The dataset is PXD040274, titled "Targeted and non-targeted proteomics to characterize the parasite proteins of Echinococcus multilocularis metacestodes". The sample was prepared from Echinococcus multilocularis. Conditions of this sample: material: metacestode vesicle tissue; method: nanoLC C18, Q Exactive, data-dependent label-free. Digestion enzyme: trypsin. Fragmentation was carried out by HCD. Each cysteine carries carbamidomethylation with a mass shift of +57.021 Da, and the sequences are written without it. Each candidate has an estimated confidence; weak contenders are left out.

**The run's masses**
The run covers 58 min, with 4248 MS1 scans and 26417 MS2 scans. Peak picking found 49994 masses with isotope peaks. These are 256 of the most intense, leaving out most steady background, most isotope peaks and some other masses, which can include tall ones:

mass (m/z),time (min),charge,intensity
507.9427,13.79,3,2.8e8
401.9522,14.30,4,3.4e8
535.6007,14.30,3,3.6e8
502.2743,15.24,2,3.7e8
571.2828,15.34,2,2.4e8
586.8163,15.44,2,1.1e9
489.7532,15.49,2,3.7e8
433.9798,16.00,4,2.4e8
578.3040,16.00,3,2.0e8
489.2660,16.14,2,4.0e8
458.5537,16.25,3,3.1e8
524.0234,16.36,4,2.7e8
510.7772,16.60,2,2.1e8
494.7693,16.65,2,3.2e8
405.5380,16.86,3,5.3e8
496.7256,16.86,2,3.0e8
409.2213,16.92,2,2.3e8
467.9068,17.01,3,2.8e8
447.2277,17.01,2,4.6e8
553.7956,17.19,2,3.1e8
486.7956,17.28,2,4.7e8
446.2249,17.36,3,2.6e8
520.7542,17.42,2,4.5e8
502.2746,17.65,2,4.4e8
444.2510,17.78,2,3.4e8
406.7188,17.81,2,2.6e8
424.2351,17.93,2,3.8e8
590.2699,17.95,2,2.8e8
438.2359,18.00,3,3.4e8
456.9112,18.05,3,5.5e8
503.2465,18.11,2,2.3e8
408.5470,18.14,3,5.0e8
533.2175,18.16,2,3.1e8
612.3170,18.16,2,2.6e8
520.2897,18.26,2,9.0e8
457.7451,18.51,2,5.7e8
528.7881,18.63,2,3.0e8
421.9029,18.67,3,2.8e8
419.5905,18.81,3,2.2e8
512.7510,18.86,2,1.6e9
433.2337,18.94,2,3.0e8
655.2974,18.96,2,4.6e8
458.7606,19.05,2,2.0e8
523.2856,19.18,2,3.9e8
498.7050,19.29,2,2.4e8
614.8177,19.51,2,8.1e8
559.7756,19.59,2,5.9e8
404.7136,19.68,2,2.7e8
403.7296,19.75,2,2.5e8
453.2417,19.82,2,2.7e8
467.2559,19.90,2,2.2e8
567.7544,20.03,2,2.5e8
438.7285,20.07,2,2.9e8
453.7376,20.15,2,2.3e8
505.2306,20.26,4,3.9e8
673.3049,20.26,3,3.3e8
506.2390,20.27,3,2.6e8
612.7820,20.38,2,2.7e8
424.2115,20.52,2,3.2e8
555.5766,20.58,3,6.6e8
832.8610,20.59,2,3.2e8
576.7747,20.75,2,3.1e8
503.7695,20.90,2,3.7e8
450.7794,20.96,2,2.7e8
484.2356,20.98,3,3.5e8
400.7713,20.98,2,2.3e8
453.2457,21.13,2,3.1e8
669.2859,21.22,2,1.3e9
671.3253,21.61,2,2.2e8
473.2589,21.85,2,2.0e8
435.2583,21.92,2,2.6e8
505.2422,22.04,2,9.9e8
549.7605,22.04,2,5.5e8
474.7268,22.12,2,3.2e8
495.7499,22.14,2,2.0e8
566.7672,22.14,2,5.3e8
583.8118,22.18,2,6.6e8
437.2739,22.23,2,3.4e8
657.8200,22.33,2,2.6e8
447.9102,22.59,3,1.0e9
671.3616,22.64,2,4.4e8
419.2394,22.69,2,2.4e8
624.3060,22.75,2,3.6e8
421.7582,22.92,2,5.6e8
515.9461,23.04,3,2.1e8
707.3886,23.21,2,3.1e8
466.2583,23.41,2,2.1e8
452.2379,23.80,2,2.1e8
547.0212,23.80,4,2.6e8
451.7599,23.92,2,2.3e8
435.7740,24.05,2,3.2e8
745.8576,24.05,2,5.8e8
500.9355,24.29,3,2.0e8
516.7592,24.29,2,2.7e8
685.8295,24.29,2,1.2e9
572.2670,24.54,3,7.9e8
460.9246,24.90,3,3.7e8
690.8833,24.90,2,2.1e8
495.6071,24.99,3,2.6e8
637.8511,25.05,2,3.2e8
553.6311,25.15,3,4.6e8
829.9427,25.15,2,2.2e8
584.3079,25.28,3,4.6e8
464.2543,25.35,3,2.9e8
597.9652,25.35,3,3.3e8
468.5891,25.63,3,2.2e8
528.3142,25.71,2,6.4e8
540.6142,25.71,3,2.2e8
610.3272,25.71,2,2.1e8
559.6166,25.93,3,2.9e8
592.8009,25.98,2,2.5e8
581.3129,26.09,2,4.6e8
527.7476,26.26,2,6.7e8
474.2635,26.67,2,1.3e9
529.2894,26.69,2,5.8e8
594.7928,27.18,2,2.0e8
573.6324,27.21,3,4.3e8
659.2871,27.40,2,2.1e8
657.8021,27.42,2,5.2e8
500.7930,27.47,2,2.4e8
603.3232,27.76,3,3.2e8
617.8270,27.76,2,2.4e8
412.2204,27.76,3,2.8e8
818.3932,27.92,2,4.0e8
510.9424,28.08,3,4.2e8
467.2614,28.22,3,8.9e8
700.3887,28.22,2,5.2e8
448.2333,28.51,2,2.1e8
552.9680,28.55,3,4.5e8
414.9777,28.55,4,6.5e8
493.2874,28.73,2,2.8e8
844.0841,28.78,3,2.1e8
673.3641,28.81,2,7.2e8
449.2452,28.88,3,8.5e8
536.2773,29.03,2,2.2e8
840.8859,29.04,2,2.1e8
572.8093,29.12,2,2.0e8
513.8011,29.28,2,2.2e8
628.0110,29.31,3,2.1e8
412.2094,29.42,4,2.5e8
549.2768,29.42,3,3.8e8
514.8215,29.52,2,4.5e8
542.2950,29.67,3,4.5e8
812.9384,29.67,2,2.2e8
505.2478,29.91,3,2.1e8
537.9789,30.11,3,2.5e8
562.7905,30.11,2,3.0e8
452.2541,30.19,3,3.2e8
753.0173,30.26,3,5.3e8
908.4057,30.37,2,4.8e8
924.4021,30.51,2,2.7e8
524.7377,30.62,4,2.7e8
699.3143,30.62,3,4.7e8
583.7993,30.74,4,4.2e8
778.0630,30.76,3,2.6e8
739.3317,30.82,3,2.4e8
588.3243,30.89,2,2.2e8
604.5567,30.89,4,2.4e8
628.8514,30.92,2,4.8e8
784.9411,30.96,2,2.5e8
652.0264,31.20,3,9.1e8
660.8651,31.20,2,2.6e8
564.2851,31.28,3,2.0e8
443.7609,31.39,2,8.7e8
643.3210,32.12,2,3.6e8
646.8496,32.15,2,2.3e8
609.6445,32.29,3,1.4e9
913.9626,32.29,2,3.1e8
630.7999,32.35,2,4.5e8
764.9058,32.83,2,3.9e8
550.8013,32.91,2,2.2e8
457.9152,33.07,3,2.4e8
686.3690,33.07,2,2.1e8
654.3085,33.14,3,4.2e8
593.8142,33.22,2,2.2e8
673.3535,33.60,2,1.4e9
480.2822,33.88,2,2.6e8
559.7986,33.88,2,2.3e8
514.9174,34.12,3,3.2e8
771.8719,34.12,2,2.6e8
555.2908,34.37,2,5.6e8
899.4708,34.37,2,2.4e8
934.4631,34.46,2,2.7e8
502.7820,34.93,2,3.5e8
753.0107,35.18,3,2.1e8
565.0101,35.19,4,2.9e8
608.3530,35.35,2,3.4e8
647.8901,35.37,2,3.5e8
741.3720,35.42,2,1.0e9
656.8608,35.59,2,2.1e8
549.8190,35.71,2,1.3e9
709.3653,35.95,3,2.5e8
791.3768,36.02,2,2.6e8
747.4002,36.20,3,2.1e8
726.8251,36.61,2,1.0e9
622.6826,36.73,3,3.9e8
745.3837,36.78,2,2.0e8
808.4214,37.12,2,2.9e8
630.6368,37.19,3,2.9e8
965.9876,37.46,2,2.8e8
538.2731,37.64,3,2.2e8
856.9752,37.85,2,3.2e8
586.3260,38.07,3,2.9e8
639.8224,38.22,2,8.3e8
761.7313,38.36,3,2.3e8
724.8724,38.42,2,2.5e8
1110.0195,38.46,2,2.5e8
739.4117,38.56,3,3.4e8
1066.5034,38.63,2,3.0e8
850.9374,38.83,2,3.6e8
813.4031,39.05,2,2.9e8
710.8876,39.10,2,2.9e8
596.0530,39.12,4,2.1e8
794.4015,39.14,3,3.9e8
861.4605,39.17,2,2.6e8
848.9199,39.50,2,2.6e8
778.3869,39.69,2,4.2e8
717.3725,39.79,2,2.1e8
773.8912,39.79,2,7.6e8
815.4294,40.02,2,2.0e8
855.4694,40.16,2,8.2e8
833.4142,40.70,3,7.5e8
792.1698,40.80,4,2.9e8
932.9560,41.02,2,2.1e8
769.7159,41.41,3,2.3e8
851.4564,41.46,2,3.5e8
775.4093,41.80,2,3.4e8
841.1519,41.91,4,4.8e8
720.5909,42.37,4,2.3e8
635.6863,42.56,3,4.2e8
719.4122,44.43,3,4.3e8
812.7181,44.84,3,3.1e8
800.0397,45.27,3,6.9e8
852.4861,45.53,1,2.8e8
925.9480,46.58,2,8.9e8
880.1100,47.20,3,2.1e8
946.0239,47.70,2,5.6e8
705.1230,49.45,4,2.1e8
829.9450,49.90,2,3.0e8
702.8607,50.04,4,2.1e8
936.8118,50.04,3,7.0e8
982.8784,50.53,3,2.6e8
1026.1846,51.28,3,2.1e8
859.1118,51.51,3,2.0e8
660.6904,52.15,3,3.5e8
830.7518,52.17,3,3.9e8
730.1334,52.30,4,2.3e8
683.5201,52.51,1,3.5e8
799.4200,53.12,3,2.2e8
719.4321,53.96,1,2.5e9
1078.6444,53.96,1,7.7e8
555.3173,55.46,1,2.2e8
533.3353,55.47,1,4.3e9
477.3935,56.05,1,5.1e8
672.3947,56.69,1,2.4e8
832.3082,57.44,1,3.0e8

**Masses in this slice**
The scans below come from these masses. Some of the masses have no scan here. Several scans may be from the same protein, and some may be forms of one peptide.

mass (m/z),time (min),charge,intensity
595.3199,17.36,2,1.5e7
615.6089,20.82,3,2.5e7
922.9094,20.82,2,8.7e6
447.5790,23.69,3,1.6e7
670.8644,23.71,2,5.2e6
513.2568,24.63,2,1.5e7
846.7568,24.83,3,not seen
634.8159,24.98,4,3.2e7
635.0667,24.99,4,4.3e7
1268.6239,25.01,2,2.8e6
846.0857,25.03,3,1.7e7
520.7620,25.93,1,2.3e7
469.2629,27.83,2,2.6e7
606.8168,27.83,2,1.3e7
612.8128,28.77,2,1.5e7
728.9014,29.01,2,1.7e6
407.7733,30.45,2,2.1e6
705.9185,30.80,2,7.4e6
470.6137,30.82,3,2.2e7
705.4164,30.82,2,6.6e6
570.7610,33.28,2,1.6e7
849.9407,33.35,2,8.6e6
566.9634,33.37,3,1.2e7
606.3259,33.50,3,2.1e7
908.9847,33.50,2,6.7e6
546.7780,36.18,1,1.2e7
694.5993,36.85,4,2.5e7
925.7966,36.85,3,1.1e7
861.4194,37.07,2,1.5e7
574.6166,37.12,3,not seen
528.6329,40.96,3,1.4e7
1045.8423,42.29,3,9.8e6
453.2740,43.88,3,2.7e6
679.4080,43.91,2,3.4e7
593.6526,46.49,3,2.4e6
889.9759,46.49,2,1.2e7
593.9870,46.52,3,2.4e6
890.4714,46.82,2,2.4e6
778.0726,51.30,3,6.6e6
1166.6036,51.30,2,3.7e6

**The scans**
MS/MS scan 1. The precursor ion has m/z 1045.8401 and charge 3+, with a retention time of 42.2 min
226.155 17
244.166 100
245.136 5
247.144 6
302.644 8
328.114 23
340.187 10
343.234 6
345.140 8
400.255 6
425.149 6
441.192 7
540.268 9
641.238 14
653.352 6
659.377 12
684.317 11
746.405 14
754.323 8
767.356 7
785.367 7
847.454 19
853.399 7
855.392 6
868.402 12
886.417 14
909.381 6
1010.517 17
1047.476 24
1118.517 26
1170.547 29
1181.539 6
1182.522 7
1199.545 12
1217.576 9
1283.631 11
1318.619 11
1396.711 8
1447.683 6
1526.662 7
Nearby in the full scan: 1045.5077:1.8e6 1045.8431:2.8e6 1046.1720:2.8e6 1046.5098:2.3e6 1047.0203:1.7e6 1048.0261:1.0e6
What each peak is:
226.155: y2-H2O
244.166: y2
328.114: internal PDD
340.187: internal PLE
343.234: y3
345.140: b4
400.255: y4
425.149: internal CYT
540.268: internal PDDLV
641.238: internal PSEPDD
653.352: internal PDDLVL
659.377: y7
684.317: b7
746.405: y8
767.356: b8-H2O
785.367: b8
847.454: y9
868.402: b9-H2O
886.417: b9
1010.517: y10
1170.547: y11
1181.539: b12-H2O
1199.545: b12
1283.631: y12
1396.711: y13
1526.662: b15
ID: GEASPLETTPSEPDDLVLICYTSGTTGVPK as its M+1 isotope - high
From: long-chain-fatty-acid--CoA ligase (EmuJ_000078800, A0A087VXW2)

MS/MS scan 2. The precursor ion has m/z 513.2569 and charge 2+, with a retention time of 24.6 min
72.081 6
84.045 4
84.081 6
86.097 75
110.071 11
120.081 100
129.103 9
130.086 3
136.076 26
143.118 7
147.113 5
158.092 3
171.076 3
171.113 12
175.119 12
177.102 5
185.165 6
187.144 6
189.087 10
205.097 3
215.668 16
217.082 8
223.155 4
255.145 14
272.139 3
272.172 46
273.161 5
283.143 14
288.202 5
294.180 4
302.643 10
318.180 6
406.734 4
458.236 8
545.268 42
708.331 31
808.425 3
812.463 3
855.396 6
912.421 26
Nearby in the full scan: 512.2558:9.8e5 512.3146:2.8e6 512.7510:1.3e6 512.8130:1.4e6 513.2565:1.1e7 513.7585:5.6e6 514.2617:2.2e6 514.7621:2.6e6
What each peak is:
84.045: Imm-E-H2O
86.097: Imm-L/I
120.081: Imm-F
136.076: Imm-Y
143.118: a2
158.092: y1-NH3
171.113: b2
175.119: y1
177.102: internal GF-CO
205.097: internal GF
255.145: y2-NH3
272.172: y2
318.180: b3
458.236: y4
545.268: y5
708.331: y6
855.396: y7
912.421: y8
ID: IGFYSGEPR - high
From: long-chain-fatty-acid--CoA ligase (EmuJ_000078800, A0A087VXW2)

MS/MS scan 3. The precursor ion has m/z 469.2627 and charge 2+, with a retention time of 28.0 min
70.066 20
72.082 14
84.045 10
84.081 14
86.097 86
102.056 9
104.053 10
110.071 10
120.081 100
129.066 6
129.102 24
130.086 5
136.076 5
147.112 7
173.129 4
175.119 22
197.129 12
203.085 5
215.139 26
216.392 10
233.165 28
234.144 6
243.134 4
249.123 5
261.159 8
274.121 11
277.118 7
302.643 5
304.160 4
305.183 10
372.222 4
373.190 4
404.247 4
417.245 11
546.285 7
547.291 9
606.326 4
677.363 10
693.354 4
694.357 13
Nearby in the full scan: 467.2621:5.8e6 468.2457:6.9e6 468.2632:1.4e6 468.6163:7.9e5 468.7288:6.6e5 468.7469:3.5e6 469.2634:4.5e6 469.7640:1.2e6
What each peak is:
72.082: Imm-V
84.081: Imm-K-NH3
86.097: Imm-L/I
104.053: Imm-M
120.081: Imm-F
129.102: y1-H2O
130.086: y1-NH3
147.112: y1
203.085: internal AM
233.165: a2
234.144: y2
261.159: b2
274.121: internal AMA
305.183: y3
373.190: internal AMAV
404.247: y4
606.326: y6
677.363: y7
ID: LFAMAVASK - high
From: long-chain-fatty-acid--CoA ligase (EmuJ_000078800, A0A087VXW2)

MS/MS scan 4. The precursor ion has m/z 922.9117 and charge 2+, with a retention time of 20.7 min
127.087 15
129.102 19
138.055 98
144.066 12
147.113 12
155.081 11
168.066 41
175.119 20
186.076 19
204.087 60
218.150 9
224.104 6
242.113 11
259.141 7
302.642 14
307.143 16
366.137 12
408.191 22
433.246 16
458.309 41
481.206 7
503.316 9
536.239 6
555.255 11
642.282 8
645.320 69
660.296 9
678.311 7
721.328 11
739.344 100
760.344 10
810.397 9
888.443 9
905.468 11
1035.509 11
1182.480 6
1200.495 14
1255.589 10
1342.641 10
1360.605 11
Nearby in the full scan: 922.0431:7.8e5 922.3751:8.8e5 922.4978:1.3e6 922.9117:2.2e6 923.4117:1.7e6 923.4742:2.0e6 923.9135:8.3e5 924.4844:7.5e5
What each peak is:
127.087: a2
129.102: y1-H2O
147.113: y1
155.081: b2
218.150: y2
224.104: b3-H2O
242.113: b3
433.246: y4
645.320: y6
760.344: y7
888.443: y8
1035.509: y9
1182.480: b11-H2O
1200.495: b11
1255.589: y11
1342.641: y12
ID: GPSCTSGYFKDPDNTAK - high
From: long-chain-fatty-acid--CoA ligase (EmuJ_000078800, A0A087VXW2)

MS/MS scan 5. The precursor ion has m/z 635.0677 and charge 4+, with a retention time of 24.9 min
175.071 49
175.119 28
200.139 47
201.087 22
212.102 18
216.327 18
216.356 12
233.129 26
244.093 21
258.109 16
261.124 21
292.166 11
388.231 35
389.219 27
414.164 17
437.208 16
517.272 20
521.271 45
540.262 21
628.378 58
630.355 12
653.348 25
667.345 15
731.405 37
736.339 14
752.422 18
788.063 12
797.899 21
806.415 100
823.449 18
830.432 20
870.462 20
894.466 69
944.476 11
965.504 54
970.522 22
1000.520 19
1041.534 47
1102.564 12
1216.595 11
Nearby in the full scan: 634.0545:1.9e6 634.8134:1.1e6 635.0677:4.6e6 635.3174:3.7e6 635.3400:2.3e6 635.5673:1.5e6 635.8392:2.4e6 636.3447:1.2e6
What each peak is:
175.071: b2
175.119: y1
233.129: internal PY-CO
244.093: b3-H2O
261.124: internal PY
292.166: internal YK
388.231: y4
389.219: internal PYK
517.272: y5
630.355: y6
667.345: y18^3
731.405: y7
797.899: y15-NH3^2
806.415: y15^2
870.462: y16^2
894.466: y8
965.504: y9
1000.520: y18^2
1102.564: y10
1216.595: y11
ID: SSSSTSPYKPGIQNHAYTLEGGVR as its M+1 isotope - high
From: long-chain-fatty-acid--CoA ligase (EmuJ_000078800, A0A087VXW2)

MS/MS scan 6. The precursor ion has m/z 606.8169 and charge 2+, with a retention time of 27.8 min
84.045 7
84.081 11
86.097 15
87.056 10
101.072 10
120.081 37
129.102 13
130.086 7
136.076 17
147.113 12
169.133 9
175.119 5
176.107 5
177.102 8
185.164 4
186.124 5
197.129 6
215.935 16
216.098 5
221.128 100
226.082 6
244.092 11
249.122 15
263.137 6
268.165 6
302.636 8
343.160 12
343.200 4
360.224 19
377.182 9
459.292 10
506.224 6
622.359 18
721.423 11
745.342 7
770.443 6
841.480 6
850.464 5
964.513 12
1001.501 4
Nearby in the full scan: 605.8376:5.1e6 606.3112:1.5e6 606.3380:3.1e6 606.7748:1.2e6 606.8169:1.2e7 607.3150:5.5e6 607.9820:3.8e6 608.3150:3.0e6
What each peak is:
84.045: Imm-E-H2O
84.081: Imm-K-NH3
87.056: Imm-N
120.081: Imm-F
129.102: y1-H2O
130.086: y1-NH3
136.076: Imm-Y
147.113: y1
216.098: internal NE-CO
221.128: a2
226.082: internal NE-H2O
244.092: internal NE
249.122: b2
263.137: internal VY
343.160: internal NEV
343.200: y3-NH3
360.224: y3
377.182: internal YVN
459.292: y4
506.224: internal NEVY
622.359: y5
721.423: y6
850.464: y7
964.513: y8
ID: TFNEVYVNVK - high
From: long-chain-fatty-acid--CoA ligase (EmuJ_000078800, A0A087VXW2)

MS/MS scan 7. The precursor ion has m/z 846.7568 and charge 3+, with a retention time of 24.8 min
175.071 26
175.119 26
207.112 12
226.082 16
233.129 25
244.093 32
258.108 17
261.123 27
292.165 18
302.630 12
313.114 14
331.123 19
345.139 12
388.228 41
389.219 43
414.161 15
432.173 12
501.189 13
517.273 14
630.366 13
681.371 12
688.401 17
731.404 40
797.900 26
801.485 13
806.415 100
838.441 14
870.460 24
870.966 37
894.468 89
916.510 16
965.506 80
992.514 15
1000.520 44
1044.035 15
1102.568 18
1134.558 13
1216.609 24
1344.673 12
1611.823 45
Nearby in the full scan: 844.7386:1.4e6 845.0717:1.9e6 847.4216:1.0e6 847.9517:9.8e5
What each peak is:
175.071: b2
175.119: y1
233.129: internal PY-CO
244.093: b3-H2O
261.123: internal PY
292.165: internal YK
331.123: b4-H2O
388.228: y4
389.219: internal PYK
432.173: b5-H2O
517.273: y5
731.404: y7
797.900: y15-NH3^2
806.415: y15^2
870.460: y16^2
870.966: y16^2+i
894.468: y8
965.506: y9
1000.520: y18^2
1044.035: y19^2
1102.568: y10
1216.609: y11
1344.673: y12
1611.823: y15
ID: SSSSTSPYKPGIQNHAYTLEGGVR as its M+2 isotope - high
From: long-chain-fatty-acid--CoA ligase (EmuJ_000078800, A0A087VXW2)

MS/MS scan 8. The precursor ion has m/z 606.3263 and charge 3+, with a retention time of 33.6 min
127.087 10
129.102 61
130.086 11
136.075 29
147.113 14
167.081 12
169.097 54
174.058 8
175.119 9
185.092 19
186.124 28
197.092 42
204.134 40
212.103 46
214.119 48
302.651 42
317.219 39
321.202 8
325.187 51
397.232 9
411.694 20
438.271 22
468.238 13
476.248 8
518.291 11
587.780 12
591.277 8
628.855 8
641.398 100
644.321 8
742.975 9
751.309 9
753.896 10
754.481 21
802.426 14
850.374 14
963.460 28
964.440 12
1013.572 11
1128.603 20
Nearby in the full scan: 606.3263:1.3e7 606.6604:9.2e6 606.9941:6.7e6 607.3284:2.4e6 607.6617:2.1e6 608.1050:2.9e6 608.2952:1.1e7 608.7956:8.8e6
What each peak is:
129.102: y1-H2O
130.086: y1-NH3
136.075: Imm-Y
147.113: y1
167.081: internal PS-H2O
185.092: internal PS
186.124: a2
197.092: b2-NH3
204.134: y2
212.103: internal NP
214.119: b2
317.219: y3
321.202: y6^2
325.187: internal LPN
438.271: internal LPNI
476.248: internal PSYK
591.277: internal PSYKD
628.855: y11^2
641.398: y6
751.309: internal PSYKDC
753.896: y13^2
754.481: y7
802.426: y14^2
1013.572: y9
1128.603: y10
ID: VNPSYKDCVLPNILGK - high
From: long-chain-fatty-acid--CoA ligase (EmuJ_000078800, A0A087VXW2)

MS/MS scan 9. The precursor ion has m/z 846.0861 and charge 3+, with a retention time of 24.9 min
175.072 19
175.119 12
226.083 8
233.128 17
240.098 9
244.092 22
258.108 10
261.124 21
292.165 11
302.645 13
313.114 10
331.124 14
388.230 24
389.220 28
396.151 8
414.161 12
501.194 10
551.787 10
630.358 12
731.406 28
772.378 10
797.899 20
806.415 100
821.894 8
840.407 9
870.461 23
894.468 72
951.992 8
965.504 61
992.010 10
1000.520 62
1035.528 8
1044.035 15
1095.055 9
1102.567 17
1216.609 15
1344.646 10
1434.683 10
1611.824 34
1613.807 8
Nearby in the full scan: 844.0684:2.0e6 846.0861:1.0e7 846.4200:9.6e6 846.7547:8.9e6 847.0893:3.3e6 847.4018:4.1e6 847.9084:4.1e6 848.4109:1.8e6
What each peak is:
175.072: b2
175.119: y1
233.128: internal PY-CO
244.092: b3-H2O
261.124: internal PY
292.165: internal YK
331.124: b4-H2O
388.230: y4
389.220: internal PYK
551.787: y10^2
630.358: y6
731.406: y7
797.899: y15-NH3^2
806.415: y15^2
821.894: b16^2
840.407: prec-NH3^3
870.461: y16^2
894.468: y8
951.992: y17^2
965.504: y9
992.010: y18-NH3^2
1000.520: y18^2
1035.528: y19-NH3^2
1044.035: y19^2
1102.567: y10
1216.609: y11
1434.683: b14
1611.824: y15
ID: SSSSTSPYKPGIQNHAYTLEGGVR - high
From: long-chain-fatty-acid--CoA ligase (EmuJ_000078800, A0A087VXW2)

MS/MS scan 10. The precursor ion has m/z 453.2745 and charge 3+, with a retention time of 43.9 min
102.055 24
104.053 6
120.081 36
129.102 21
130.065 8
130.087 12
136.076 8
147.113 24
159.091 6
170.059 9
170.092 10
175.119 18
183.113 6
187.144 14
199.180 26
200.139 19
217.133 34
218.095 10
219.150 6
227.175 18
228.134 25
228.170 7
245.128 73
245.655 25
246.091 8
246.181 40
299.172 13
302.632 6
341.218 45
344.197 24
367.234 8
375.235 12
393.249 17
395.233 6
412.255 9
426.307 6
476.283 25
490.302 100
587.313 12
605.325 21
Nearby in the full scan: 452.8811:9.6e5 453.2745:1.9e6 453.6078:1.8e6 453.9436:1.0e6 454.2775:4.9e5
What each peak is:
102.055: Imm-E
120.081: Imm-F
129.102: y1-H2O
130.087: y1-NH3
147.113: y1
199.180: a2
200.139: internal LN-CO
217.133: internal PF-CO
227.175: b2
228.134: internal LN
228.170: y2-H2O
245.128: internal PF
245.655: y4^2
246.181: y2
299.172: internal NLA
341.218: b3
344.197: internal PFV
393.249: y3
412.255: internal LNLA
490.302: y4
ID: LLNLAETIPFVK - high
From: long-chain-fatty-acid--CoA ligase (EmuJ_000078800, A0A087VXW2)

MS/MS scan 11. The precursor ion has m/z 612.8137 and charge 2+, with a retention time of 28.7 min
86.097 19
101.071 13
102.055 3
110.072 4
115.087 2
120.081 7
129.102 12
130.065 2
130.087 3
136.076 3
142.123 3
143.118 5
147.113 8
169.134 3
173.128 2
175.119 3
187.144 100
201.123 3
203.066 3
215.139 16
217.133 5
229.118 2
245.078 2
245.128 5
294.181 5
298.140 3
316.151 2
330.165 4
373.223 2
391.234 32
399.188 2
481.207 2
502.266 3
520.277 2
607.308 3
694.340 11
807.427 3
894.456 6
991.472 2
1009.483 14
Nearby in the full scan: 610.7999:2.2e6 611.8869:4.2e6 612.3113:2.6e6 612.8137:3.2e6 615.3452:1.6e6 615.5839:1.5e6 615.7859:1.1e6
What each peak is:
86.097: Imm-L/I
102.055: Imm-E
120.081: Imm-F
129.102: y1-H2O
130.087: y1-NH3
147.113: y1
173.128: internal SL-CO
187.144: a2
201.123: internal SL
203.066: internal DS
215.139: b2
217.133: internal PF-CO
229.118: internal LD
245.128: internal PF
294.181: y2
298.140: internal LDS-H2O
316.151: internal LDS
330.165: b3
373.223: y3-H2O
391.234: y3
399.188: b4-H2O
502.266: y4-H2O
520.277: y4
607.308: y5
694.340: y6
807.427: y7
894.456: y8
991.472: y9-H2O
1009.483: y9
ID: TLDSLSSEPFK as its M+1 isotope - high
From: long-chain-fatty-acid--CoA ligase (EmuJ_000078800, A0A087VXW2)

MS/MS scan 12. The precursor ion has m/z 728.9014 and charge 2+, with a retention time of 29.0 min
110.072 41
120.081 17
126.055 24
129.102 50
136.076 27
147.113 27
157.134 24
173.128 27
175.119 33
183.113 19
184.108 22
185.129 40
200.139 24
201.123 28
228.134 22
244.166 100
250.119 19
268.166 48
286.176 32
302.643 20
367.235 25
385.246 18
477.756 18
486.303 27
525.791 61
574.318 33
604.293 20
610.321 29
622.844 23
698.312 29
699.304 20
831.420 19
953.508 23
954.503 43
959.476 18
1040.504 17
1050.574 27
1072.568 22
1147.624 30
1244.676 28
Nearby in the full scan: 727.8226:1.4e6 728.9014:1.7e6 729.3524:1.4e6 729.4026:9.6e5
What each peak is:
129.102: y1-H2O
147.113: y1
157.134: a2
185.129: b2
244.166: y2
268.166: b3-H2O
286.176: b3
367.235: b4-H2O
385.246: b4
604.293: y6
831.420: y8
959.476: y9
1072.568: y10
ID: IATVIQNISSADPK - high
From: Hsp70 binding protein (EmuJ_000825450, A0A068YEL4)

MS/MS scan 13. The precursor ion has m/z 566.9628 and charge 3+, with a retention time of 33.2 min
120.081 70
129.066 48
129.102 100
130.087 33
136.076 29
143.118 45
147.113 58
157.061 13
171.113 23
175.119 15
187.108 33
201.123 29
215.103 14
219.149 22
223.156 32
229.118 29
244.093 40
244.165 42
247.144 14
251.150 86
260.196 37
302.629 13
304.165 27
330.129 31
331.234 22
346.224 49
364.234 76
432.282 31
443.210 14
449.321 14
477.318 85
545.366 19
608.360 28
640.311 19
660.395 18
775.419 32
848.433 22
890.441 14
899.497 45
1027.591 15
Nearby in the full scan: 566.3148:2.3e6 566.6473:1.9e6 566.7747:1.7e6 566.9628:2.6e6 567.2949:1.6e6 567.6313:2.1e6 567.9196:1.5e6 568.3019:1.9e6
What each peak is:
129.102: y1-H2O
130.087: y1-NH3
147.113: y1
201.123: internal DL-CO
223.156: a2
229.118: internal DL
251.150: b2
260.196: y2
331.234: y3
346.224: b3-H2O
364.234: b3
432.282: y4
449.321: a4
477.318: b4
545.366: y5
608.360: b5
660.395: y6
775.419: y7
890.441: y8
ID: HLIIMNSDDDLTALK - high
From: long-chain-fatty-acid--CoA ligase (EmuJ_000078800, A0A087VXW2)

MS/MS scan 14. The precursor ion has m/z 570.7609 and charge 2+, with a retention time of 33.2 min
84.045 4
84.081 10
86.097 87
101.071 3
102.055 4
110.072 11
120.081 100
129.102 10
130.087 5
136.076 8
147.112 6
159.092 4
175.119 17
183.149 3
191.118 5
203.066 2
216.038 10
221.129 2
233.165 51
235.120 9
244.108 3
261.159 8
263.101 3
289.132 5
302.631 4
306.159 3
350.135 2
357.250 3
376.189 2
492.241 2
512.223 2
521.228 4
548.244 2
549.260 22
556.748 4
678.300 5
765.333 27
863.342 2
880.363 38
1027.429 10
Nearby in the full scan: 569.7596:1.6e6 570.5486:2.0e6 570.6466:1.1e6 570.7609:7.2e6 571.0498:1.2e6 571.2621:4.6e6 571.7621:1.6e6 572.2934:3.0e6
What each peak is:
84.045: Imm-E-H2O
86.097: Imm-L/I
102.055: Imm-E
120.081: Imm-F
159.092: Imm-W
175.119: y1
203.066: internal DS
233.165: a2
244.108: internal GW
261.159: b2
263.101: internal FD
289.132: y2-NH3
306.159: y2
350.135: internal FDS
376.189: b3
492.241: y3
549.260: y4
678.300: y5
765.333: y6
863.342: y7-NH3
880.363: y7
1027.429: y8
ID: LFDSEGWMR - high
From: long-chain-fatty-acid--CoA ligase (EmuJ_000078800, A0A087VXW2)

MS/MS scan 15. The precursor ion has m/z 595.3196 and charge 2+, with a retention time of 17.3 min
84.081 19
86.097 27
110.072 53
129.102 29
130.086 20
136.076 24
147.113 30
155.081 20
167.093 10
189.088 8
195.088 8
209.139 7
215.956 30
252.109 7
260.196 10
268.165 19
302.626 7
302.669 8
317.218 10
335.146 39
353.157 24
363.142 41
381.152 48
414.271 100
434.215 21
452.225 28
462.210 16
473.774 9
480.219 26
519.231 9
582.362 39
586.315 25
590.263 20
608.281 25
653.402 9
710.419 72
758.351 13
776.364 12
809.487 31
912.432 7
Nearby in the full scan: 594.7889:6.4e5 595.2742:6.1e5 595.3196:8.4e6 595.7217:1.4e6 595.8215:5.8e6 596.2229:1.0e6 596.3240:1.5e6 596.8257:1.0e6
What each peak is:
84.081: Imm-K-NH3
86.097: Imm-L/I
110.072: Imm-H
129.102: y1-H2O
130.086: y1-NH3
147.113: y1
155.081: internal PG
167.093: internal GH-CO
195.088: internal GH
252.109: internal GGH
260.196: y2
268.165: internal PGL
317.218: y3
353.157: a4
363.142: b4-H2O
381.152: b4
414.271: y4
452.225: a5
462.210: b5-H2O
473.774: y10^2
480.219: b5
519.231: b6-H2O
582.362: y6
586.315: prec-H2O^2
590.263: b7-H2O
608.281: b7
653.402: y7
710.419: y8
758.351: b9-H2O
776.364: b9
809.487: y9
912.432: b11-H2O
ID: EGGHVGAPAPGLK - high
From: long-chain-fatty-acid--CoA ligase (EmuJ_000078800, A0A087VXW2)

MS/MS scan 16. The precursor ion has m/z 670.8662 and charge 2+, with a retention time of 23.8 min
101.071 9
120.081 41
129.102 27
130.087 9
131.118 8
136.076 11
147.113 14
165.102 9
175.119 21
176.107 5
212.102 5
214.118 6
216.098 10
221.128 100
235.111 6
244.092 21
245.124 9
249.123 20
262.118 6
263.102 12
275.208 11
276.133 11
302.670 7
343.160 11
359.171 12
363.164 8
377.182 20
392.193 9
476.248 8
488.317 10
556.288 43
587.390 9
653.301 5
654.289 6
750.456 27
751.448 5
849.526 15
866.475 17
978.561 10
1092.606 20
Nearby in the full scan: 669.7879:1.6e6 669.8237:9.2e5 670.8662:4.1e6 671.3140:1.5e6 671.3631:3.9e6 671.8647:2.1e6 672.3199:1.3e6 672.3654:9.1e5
Relative to scan 6, the neutral mass is about 128.10 Da heavier. The peaks in common include that scan's b2 and y1. Shifted by that mass: scan 6's y3 to 488.317 (y4 here), y4 to 587.390 (y5 here), y5 to 750.456 (y6 here), y6 to 849.526 (y7 here), y7 to 978.561 (y8 here).
What each peak is:
120.081: Imm-F
129.102: y1-H2O
130.087: y1-NH3
136.076: Imm-Y
147.113: y1
214.118: internal VN
216.098: internal NE-CO
221.128: a2
244.092: internal NE
249.123: b2
262.118: internal FN
275.208: y2
343.160: internal NEV
363.164: b3
377.182: internal YVN
476.248: internal VYVN
488.317: y4
587.390: y5
750.456: y6
849.526: y7
978.561: y8
1092.606: y9
ID: TFNEVYVNVKK - high
From: long-chain-fatty-acid--CoA ligase (EmuJ_000078800, A0A087VXW2)

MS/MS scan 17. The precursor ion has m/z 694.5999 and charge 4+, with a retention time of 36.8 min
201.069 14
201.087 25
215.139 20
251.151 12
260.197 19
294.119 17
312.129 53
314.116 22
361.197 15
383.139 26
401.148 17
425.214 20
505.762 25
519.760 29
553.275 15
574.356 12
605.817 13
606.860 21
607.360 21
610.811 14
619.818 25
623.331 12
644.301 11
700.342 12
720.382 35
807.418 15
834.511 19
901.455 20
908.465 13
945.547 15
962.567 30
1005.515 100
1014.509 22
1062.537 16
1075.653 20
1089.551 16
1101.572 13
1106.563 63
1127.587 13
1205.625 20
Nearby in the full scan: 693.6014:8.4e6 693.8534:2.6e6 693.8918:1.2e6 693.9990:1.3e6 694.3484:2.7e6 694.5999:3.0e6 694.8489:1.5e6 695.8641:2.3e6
What each peak is:
201.087: b2
314.116: b3-H2O
361.197: y2
401.148: b4-H2O
623.331: y4
720.382: y5
807.418: y6
908.465: y7
1005.515: y8
1106.563: y9
1205.625: y10
ID: EAMSLGGDRPFLGTHVTPTSPYVWR as its M+1 isotope - fairly high
From: long-chain-fatty-acid--CoA ligase (EmuJ_000078800, A0A087VXW2)

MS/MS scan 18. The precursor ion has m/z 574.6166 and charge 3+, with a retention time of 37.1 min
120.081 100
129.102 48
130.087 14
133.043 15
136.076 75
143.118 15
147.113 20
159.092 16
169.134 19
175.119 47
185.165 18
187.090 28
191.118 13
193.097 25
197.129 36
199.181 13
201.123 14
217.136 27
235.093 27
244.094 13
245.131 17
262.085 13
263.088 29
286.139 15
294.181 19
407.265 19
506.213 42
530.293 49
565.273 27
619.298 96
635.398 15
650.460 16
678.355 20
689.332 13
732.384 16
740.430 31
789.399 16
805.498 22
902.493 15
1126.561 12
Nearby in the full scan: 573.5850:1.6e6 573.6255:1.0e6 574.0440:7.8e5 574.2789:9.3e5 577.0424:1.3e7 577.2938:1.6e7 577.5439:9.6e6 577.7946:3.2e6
What each peak is:
133.043: Imm-C(cam)
175.119: y1
235.093: a2
263.088: b2
506.213: y4
619.298: y5
732.384: y6
ID: MMLASLNNNILNCGR as its M+1 isotope - fairly high
From: long-chain-fatty-acid--CoA ligase (EmuJ_000078800, A0A087VXW2)

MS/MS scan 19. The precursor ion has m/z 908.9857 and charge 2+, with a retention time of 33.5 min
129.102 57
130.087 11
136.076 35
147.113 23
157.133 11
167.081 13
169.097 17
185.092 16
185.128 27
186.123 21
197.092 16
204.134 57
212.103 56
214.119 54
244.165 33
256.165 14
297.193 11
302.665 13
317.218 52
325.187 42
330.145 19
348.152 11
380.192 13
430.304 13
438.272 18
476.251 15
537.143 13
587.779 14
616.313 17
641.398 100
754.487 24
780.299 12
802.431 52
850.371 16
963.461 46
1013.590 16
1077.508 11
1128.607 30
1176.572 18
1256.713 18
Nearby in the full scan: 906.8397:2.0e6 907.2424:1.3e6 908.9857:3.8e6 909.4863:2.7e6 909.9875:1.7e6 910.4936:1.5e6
The same neutral mass as scan 8, in a different charge state and at about the same time. The peaks in common include that scan's y1, y2, y3, y6, y7, y9, y10 and y14^2.
What each peak is:
129.102: y1-H2O
130.087: y1-NH3
136.076: Imm-Y
147.113: y1
167.081: internal PS-H2O
185.092: internal PS
186.123: a2
197.092: b2-NH3
204.134: y2
212.103: internal NP
214.119: b2
317.218: y3
325.187: internal LPN
380.192: b4-H2O
430.304: y4
438.272: internal LPNI
476.251: internal PSYK
641.398: y6
754.487: y7
802.431: y14^2
1013.590: y9
1128.607: y10
1176.572: b10
1256.713: y11
ID: VNPSYKDCVLPNILGK - high
From: long-chain-fatty-acid--CoA ligase (EmuJ_000078800, A0A087VXW2)

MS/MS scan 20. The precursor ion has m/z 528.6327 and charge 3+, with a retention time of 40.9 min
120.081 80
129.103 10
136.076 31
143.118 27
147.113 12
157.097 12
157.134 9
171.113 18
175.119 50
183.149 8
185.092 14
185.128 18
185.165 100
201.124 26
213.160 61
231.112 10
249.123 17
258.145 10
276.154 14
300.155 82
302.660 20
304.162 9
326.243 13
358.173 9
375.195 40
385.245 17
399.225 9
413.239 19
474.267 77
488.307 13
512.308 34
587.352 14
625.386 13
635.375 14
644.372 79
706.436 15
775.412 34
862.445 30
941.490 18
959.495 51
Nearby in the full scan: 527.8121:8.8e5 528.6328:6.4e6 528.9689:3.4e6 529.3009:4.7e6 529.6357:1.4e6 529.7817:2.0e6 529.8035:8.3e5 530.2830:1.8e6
What each peak is:
143.118: internal GI-CO
157.097: internal PS-CO
157.134: internal LA-CO
171.113: internal GI
175.119: y1
185.092: internal PS
185.128: internal LA
185.165: a2
213.160: b2
300.155: internal LAD
304.162: y2
326.243: b3
358.173: y3-NH3
375.195: y3
413.239: internal ILAD
474.267: y4
512.308: b5
587.352: y5
625.386: b6
644.372: y6
775.412: y7
862.445: y8
941.490: y9-H2O
959.495: y9
ID: VILADIPSMGIVAER - high
From: long-chain-fatty-acid--CoA ligase (EmuJ_000078800, A0A087VXW2)

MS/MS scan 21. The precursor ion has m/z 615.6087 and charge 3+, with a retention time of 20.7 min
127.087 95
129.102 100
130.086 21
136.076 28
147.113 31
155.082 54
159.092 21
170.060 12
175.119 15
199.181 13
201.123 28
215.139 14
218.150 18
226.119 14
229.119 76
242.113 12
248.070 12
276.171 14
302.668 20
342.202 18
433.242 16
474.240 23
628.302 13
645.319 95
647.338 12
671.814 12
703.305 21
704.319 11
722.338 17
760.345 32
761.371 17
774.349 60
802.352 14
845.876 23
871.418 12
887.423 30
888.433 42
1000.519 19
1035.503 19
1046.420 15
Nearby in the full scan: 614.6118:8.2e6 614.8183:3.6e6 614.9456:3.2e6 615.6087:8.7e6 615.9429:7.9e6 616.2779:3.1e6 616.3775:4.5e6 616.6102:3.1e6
Same neutral mass as scan 4, in a different charge state and at about the same time. Shared peaks include scan 4's b3, y1, y2, y4, y6, y7, y8 and y9.
What each peak is:
127.087: a2
129.102: y1-H2O
130.086: y1-NH3
136.076: Imm-Y
147.113: y1
155.082: b2
201.123: y2-NH3
218.150: y2
242.113: b3
248.070: internal SC
276.171: internal FK
433.242: y4
628.302: y11^2
645.319: y6
671.814: y12^2
722.338: y13^2
760.345: y7
802.352: y14^2
845.876: y15^2
871.418: y8-NH3
888.433: y8
1035.503: y9
ID: GPSCTSGYFKDPDNTAK - high
From: long-chain-fatty-acid--CoA ligase (EmuJ_000078800, A0A087VXW2)
Another precursor seems to contribute: VEIIANDQGNR [z=2] - y1 175.119, b2 229.119, b3 342.202, y4 474.240, y7 774.349, y9 1000.519

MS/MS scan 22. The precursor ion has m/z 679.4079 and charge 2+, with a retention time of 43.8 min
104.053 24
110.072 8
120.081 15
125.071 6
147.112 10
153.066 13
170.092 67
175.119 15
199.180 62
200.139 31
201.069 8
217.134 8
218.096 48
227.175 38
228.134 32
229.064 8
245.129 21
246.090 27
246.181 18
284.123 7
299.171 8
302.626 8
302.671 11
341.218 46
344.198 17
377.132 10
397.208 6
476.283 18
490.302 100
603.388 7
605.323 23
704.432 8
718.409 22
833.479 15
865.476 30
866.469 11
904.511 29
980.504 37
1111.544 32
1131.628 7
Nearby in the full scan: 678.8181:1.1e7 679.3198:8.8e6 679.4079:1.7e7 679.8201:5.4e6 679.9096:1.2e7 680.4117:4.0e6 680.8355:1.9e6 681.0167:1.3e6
Same neutral mass as scan 10, in a different charge state and at about the same time. Recurring here: scan 10's b2, b3, y1, y2 and y4.
What each peak is:
120.081: Imm-F
147.112: y1
199.180: a2
227.175: b2
246.181: y2
299.171: internal NLA
341.218: b3
344.198: internal PFV
490.302: y4
603.388: y5
704.432: y6
833.479: y7
904.511: y8
1131.628: y10
ID: LLNLAETIPFVK - high
From: long-chain-fatty-acid--CoA ligase (EmuJ_000078800, A0A087VXW2)
Another precursor seems to contribute: NMMDFLETSLR [z=2] - y1 175.119, b2 246.090, b3 377.132, y4 476.283, y5 605.323, y6 718.409, y7 865.476, y8 980.504, y9 1111.544

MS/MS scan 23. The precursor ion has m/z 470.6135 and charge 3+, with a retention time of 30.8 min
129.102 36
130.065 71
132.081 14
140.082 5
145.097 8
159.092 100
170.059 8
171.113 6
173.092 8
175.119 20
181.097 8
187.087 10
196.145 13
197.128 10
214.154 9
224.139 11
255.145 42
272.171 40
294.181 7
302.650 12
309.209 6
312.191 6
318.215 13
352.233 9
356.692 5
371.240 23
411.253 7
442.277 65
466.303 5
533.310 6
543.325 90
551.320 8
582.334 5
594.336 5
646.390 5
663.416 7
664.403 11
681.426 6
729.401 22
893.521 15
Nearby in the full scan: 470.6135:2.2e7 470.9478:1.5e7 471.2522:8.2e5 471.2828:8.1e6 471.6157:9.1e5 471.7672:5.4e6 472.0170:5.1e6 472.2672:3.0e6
What each peak is:
145.097: internal TA-CO
159.092: Imm-W
171.113: internal AV
173.092: internal TA
175.119: y1
197.128: internal VP
214.154: a2
224.139: b2-H2O
255.145: y2-NH3
272.171: y2
294.181: internal PTL-H2O
312.191: internal PTL
352.233: b3-H2O
356.692: y6-NH3^2
371.240: y3
442.277: y4
543.325: y5
551.320: b5-NH3
663.416: b6-H2O
664.403: b6-NH3
681.426: b6
729.401: y6
ID: QLKPTLWTAVPR - high
From: long-chain-fatty-acid--CoA ligase (EmuJ_000078800, A0A087VXW2)

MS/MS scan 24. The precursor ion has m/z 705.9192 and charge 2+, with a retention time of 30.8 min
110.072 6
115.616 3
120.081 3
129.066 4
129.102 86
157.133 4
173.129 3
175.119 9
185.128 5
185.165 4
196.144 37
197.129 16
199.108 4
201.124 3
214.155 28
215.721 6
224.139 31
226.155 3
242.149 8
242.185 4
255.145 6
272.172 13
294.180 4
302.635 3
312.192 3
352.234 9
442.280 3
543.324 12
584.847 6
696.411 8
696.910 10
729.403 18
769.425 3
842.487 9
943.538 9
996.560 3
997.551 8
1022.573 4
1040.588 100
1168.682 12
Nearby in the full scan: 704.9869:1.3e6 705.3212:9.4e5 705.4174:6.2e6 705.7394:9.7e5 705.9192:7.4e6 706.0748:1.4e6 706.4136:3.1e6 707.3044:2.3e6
What each peak is:
175.119: y1
197.129: internal VP
199.108: internal PT
214.155: a2
224.139: b2-H2O
226.155: internal KP
242.149: b2
242.185: internal LK
255.145: y2-NH3
272.172: y2
294.180: internal PTL-H2O
312.192: internal PTL
352.234: b3-H2O
442.280: y4
543.324: y5
584.847: y10^2
696.411: prec-H2O^2
696.910: prec-NH3^2
729.403: y6
842.487: y7
943.538: y8
1022.573: b9-NH3
1040.588: y9
1168.682: y10
ID: QLKPTLWTAVPR as its M+1 isotope - high
From: long-chain-fatty-acid--CoA ligase (EmuJ_000078800, A0A087VXW2)

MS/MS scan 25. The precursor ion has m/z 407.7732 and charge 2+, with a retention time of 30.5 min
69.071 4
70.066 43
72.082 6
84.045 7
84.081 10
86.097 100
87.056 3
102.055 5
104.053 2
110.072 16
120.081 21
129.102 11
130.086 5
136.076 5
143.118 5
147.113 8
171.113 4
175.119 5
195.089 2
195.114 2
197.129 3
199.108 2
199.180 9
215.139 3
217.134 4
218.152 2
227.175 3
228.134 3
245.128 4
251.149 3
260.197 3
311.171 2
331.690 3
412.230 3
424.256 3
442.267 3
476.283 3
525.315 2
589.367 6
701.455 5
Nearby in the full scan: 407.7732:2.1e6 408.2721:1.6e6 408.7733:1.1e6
What each peak is:
84.081: Imm-K-NH3
86.097: Imm-L/I
129.102: y1-H2O
130.086: y1-NH3
143.118: a2
147.113: y1
171.113: b2
197.129: internal IT-H2O
199.180: internal LL-CO
215.139: internal IT
227.175: internal LL
228.134: b3
260.197: y2
424.256: b5-H2O
442.267: b5
701.455: y7
ID: IGGITLLK - high
From: Hsp70 binding protein (EmuJ_000825450, A0A068YEL4)

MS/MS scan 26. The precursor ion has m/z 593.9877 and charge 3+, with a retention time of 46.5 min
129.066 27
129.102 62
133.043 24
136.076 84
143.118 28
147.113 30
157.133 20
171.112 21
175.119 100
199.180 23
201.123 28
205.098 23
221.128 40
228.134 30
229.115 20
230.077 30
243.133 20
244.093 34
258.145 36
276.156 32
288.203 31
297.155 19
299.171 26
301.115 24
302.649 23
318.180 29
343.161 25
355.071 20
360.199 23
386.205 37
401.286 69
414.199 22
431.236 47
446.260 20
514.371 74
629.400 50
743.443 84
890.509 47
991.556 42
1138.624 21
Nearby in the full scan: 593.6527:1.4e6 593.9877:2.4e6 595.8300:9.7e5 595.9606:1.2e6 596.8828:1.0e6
What each peak is:
129.066: b2
143.118: internal GI-CO
171.112: internal GI
175.119: y1
228.134: internal QV
230.077: internal ND
244.093: b3
288.203: y2
299.171: internal GIQ
301.115: b4
343.161: internal NDI
386.205: a5
401.286: y3
414.199: b5
514.371: y4
629.400: y5
743.443: y6
890.509: y7
991.556: y8
1138.624: y9
ID: AGDGIQVFTFNDILIR as its M+1 isotope - high
From: long-chain-fatty-acid--CoA ligase (EmuJ_000078800, A0A087VXW2)

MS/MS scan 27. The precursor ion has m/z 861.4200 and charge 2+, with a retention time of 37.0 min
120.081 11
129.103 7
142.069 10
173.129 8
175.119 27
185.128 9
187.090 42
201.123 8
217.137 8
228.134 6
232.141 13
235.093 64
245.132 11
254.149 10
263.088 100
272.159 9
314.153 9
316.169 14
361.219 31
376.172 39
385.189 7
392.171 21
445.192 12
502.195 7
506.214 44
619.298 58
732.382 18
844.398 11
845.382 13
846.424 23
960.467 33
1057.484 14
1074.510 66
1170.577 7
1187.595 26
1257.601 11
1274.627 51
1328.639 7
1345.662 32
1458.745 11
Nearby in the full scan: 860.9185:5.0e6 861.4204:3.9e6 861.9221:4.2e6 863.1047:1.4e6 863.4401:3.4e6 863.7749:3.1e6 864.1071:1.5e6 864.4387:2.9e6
What each peak is:
173.129: internal SL-CO
175.119: y1
185.128: internal LA
201.123: internal SL
217.137: internal ML-CO
228.134: internal LN
232.141: y2
235.093: a2
245.132: internal ML
254.149: internal LAS-H2O
263.088: b2
272.159: internal LAS
316.169: internal MLA
376.172: b3
392.171: y3
506.214: y4
619.298: y5
732.382: y6
846.424: y7
960.467: y8
1057.484: y9-NH3
1074.510: y9
1170.577: y10-NH3
1187.595: y10
1257.601: y11-NH3
1274.627: y11
1328.639: y12-NH3
1345.662: y12
1458.745: y13
ID: MMLASLNNNILNCGR as its M+1 isotope - high
From: long-chain-fatty-acid--CoA ligase (EmuJ_000078800, A0A087VXW2)

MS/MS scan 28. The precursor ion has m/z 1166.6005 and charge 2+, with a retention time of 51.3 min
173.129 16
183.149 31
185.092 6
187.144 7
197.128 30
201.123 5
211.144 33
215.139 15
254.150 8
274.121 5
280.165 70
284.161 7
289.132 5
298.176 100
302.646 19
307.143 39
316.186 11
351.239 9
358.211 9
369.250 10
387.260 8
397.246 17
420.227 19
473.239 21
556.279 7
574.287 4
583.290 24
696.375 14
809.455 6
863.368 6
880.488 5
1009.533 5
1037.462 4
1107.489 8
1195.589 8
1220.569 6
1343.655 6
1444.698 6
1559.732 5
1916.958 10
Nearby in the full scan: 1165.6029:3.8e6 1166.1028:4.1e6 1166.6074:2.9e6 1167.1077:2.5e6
What each peak is:
173.129: internal TV-CO
183.149: internal PL-CO
187.144: a2
197.128: b2-H2O
201.123: internal TV
211.144: internal PL
215.139: b2
274.121: internal IC
289.132: y2-H2O
298.176: b3-H2O
307.143: y2
316.186: b3
358.211: internal PLF
397.246: b4-H2O
420.227: y3
473.239: internal PLFD
574.287: internal PLFDT
583.290: y4
696.375: y5
809.455: y6
880.488: y7
1009.533: y8
1195.589: y10
ID: LTTVPLFDTFGEEALLYICK as its M+2 isotope - high
From: long-chain-fatty-acid--CoA ligase (EmuJ_000078800, A0A087VXW2)

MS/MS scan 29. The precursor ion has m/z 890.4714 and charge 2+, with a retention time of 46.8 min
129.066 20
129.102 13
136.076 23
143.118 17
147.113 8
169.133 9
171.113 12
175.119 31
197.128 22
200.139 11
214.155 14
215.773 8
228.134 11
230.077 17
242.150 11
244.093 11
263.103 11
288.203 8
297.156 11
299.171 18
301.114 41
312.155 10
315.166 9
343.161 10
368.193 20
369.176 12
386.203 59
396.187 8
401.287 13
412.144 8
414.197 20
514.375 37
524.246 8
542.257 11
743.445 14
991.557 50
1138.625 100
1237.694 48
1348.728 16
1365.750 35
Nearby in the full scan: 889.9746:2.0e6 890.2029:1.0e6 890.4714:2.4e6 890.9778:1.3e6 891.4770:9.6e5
What each peak is:
129.066: b2
143.118: internal GI-CO
171.113: internal GI
175.119: y1
200.139: internal QV-CO
214.155: internal IQ-CO
228.134: internal QV
230.077: internal ND
242.150: internal IQ
244.093: b3
288.203: y2
299.171: internal GIQ
301.114: b4
343.161: internal NDI
386.203: a5
396.187: b5-H2O
401.287: y3
414.197: b5
514.375: y4
524.246: b6-H2O
542.257: b6
743.445: y6
991.557: y8
1138.625: y9
1237.694: y10
1348.728: y11-NH3
1365.750: y11
ID: AGDGIQVFTFNDILIR as its M+1 isotope - fairly high
From: long-chain-fatty-acid--CoA ligase (EmuJ_000078800, A0A087VXW2)

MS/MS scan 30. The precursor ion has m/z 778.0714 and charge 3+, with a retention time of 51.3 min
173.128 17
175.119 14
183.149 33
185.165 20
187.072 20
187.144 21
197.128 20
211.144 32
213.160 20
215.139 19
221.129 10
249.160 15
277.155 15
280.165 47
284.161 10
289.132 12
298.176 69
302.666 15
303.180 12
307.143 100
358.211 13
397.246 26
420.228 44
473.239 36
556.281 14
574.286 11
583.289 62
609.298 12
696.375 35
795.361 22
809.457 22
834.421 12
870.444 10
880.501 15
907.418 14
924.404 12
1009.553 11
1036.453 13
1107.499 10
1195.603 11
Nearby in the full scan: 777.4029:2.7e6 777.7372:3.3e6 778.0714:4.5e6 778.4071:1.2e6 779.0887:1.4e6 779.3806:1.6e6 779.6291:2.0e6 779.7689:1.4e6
What each peak is:
183.149: internal PL-CO
187.072: internal GE
187.144: a2
197.128: b2-H2O
211.144: internal PL
215.139: b2
249.160: internal LY-CO
277.155: internal LY
289.132: y2-H2O
298.176: b3-H2O
307.143: y2
358.211: internal PLF
397.246: b4-H2O
420.228: y3
473.239: internal PLFD
574.286: internal PLFDT
583.289: y4
696.375: y5
809.457: y6
880.501: y7
1195.603: y10
ID: LTTVPLFDTFGEEALLYICK as its M+2 isotope - fairly high
From: long-chain-fatty-acid--CoA ligase (EmuJ_000078800, A0A087VXW2)

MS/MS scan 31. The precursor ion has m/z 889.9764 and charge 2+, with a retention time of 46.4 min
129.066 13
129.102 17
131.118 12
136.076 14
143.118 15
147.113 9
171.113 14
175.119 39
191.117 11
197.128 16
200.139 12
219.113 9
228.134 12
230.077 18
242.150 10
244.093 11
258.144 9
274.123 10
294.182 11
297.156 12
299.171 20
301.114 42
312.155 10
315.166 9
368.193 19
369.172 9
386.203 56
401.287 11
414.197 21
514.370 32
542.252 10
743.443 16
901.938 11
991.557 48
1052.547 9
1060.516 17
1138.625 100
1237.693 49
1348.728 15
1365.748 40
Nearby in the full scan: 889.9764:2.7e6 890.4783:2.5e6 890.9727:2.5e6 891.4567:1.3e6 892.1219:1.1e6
What each peak is:
129.066: b2
143.118: internal GI-CO
171.113: internal GI
175.119: y1
200.139: internal QV-CO
228.134: internal QV
230.077: internal ND
242.150: internal IQ
244.093: b3
299.171: internal GIQ
301.114: b4
386.203: a5
401.287: y3
414.197: b5
514.370: y4
542.252: b6
743.443: y6
991.557: y8
1138.625: y9
1237.693: y10
1348.728: y11-NH3
1365.748: y11
ID: AGDGIQVFTFNDILIR - high
From: long-chain-fatty-acid--CoA ligase (EmuJ_000078800, A0A087VXW2)

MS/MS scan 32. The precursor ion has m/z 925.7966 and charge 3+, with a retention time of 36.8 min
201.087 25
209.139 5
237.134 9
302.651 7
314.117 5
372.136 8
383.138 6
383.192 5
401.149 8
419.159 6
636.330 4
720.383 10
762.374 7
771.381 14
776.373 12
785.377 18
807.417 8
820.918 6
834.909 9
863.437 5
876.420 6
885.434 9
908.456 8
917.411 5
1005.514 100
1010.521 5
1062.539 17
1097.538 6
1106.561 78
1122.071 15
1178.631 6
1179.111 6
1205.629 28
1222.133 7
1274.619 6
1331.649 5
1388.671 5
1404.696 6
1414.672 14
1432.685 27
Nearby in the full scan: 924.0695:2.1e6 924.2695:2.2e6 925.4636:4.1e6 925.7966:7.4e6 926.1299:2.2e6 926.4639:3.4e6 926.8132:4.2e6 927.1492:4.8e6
What each peak is:
201.087: b2
209.139: internal HV-CO
237.134: internal HV
314.117: b3-H2O
383.192: internal PTSP
401.149: b4-H2O
419.159: b4
720.383: y5
776.373: b15-H2O^2
785.377: b15^2
807.417: y6
834.909: b16^2
885.434: b17^2
908.456: y7
917.411: b9
1005.514: y8
1106.561: y9
1122.071: y20^2
1205.629: y10
1222.133: y22^2
1274.619: b12
1331.649: b13
1404.696: a14
1414.672: b14-H2O
1432.685: b14
ID: EAMSLGGDRPFLGTHVTPTSPYVWR as its M+1 isotope - high
From: long-chain-fatty-acid--CoA ligase (EmuJ_000078800, A0A087VXW2)

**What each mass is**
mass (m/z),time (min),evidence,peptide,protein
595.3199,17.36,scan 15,EGGHVGAPAPGLK,long-chain-fatty-acid--CoA ligase (A0A087VXW2)
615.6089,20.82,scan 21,GPSCTSGYFKDPDNTAK,long-chain-fatty-acid--CoA ligase (A0A087VXW2)
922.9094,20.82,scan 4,GPSCTSGYFKDPDNTAK,long-chain-fatty-acid--CoA ligase (A0A087VXW2)
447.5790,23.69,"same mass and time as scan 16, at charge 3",TFNEVYVNVKK,long-chain-fatty-acid--CoA ligase (A0A087VXW2)
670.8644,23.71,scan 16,TFNEVYVNVKK,long-chain-fatty-acid--CoA ligase (A0A087VXW2)
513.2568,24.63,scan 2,IGFYSGEPR,long-chain-fatty-acid--CoA ligase (A0A087VXW2)
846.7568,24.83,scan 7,SSSSTSPYKPGIQNHAYTLEGGVR as its M+2 isotope,long-chain-fatty-acid--CoA ligase (A0A087VXW2)
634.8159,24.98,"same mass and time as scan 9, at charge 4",SSSSTSPYKPGIQNHAYTLEGGVR,long-chain-fatty-acid--CoA ligase (A0A087VXW2)
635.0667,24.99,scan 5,SSSSTSPYKPGIQNHAYTLEGGVR as its M+1 isotope,long-chain-fatty-acid--CoA ligase (A0A087VXW2)
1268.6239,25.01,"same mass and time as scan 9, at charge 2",SSSSTSPYKPGIQNHAYTLEGGVR,long-chain-fatty-acid--CoA ligase (A0A087VXW2)
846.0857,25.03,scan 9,SSSSTSPYKPGIQNHAYTLEGGVR,long-chain-fatty-acid--CoA ligase (A0A087VXW2)
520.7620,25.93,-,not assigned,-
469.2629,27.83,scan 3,LFAMAVASK,long-chain-fatty-acid--CoA ligase (A0A087VXW2)
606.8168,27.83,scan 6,TFNEVYVNVK,long-chain-fatty-acid--CoA ligase (A0A087VXW2)
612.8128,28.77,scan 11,TLDSLSSEPFK as its M+1 isotope,long-chain-fatty-acid--CoA ligase (A0A087VXW2)
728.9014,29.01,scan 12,IATVIQNISSADPK,Hsp70 binding protein (A0A068YEL4)
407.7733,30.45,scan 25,IGGITLLK,Hsp70 binding protein (A0A068YEL4)
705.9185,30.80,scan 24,QLKPTLWTAVPR as its M+1 isotope,long-chain-fatty-acid--CoA ligase (A0A087VXW2)
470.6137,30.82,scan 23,QLKPTLWTAVPR,long-chain-fatty-acid--CoA ligase (A0A087VXW2)
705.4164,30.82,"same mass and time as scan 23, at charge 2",QLKPTLWTAVPR,long-chain-fatty-acid--CoA ligase (A0A087VXW2)
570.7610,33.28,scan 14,LFDSEGWMR,long-chain-fatty-acid--CoA ligase (A0A087VXW2)
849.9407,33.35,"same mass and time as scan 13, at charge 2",HLIIMNSDDDLTALK,long-chain-fatty-acid--CoA ligase (A0A087VXW2)
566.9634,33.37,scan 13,HLIIMNSDDDLTALK,long-chain-fatty-acid--CoA ligase (A0A087VXW2)
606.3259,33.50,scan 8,VNPSYKDCVLPNILGK,long-chain-fatty-acid--CoA ligase (A0A087VXW2)
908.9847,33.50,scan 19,VNPSYKDCVLPNILGK,long-chain-fatty-acid--CoA ligase (A0A087VXW2)
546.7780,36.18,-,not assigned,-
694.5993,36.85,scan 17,EAMSLGGDRPFLGTHVTPTSPYVWR as its M+1 isotope,long-chain-fatty-acid--CoA ligase (A0A087VXW2)
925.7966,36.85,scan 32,EAMSLGGDRPFLGTHVTPTSPYVWR as its M+1 isotope,long-chain-fatty-acid--CoA ligase (A0A087VXW2)
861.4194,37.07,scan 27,MMLASLNNNILNCGR as its M+1 isotope,long-chain-fatty-acid--CoA ligase (A0A087VXW2)
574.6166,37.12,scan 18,MMLASLNNNILNCGR as its M+1 isotope,long-chain-fatty-acid--CoA ligase (A0A087VXW2)
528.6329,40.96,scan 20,VILADIPSMGIVAER,long-chain-fatty-acid--CoA ligase (A0A087VXW2)
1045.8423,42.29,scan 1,GEASPLETTPSEPDDLVLICYTSGTTGVPK as its M+1 isotope,long-chain-fatty-acid--CoA ligase (A0A087VXW2)
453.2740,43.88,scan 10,LLNLAETIPFVK,long-chain-fatty-acid--CoA ligase (A0A087VXW2)
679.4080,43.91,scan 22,LLNLAETIPFVK,long-chain-fatty-acid--CoA ligase (A0A087VXW2)
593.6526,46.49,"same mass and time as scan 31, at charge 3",AGDGIQVFTFNDILIR,long-chain-fatty-acid--CoA ligase (A0A087VXW2)
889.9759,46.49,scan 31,AGDGIQVFTFNDILIR,long-chain-fatty-acid--CoA ligase (A0A087VXW2)
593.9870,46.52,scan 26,AGDGIQVFTFNDILIR as its M+1 isotope,long-chain-fatty-acid--CoA ligase (A0A087VXW2)
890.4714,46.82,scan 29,AGDGIQVFTFNDILIR as its M+1 isotope,long-chain-fatty-acid--CoA ligase (A0A087VXW2)
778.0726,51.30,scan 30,LTTVPLFDTFGEEALLYICK as its M+2 isotope,long-chain-fatty-acid--CoA ligase (A0A087VXW2)
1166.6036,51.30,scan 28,LTTVPLFDTFGEEALLYICK as its M+2 isotope,long-chain-fatty-acid--CoA ligase (A0A087VXW2)

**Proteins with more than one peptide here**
- Scans 1, 2, 3, 4, 5, 6, 7, 8, 9, 10, 11, 13, 14, 15, 16, 17, 18, 19, 20, 21, 22, 23, 24, 26, 27, 28, 29, 30, 31 and 32: 19 peptides of long-chain-fatty-acid--CoA ligase (EmuJ_000078800, A0A087VXW2). These scans cover residues 49-88, 99-134, 141-151, 175-194, 212-238, 241-286, 294-308, 342-350, 358-369, 391-399, 478-505 and 515-540 of its 754 residues.
- Scans 12 and 25: 2 peptides of Hsp70 binding protein (EmuJ_000825450, A0A068YEL4). These scans cover residues 89-102 and 131-138 of its 365 residues.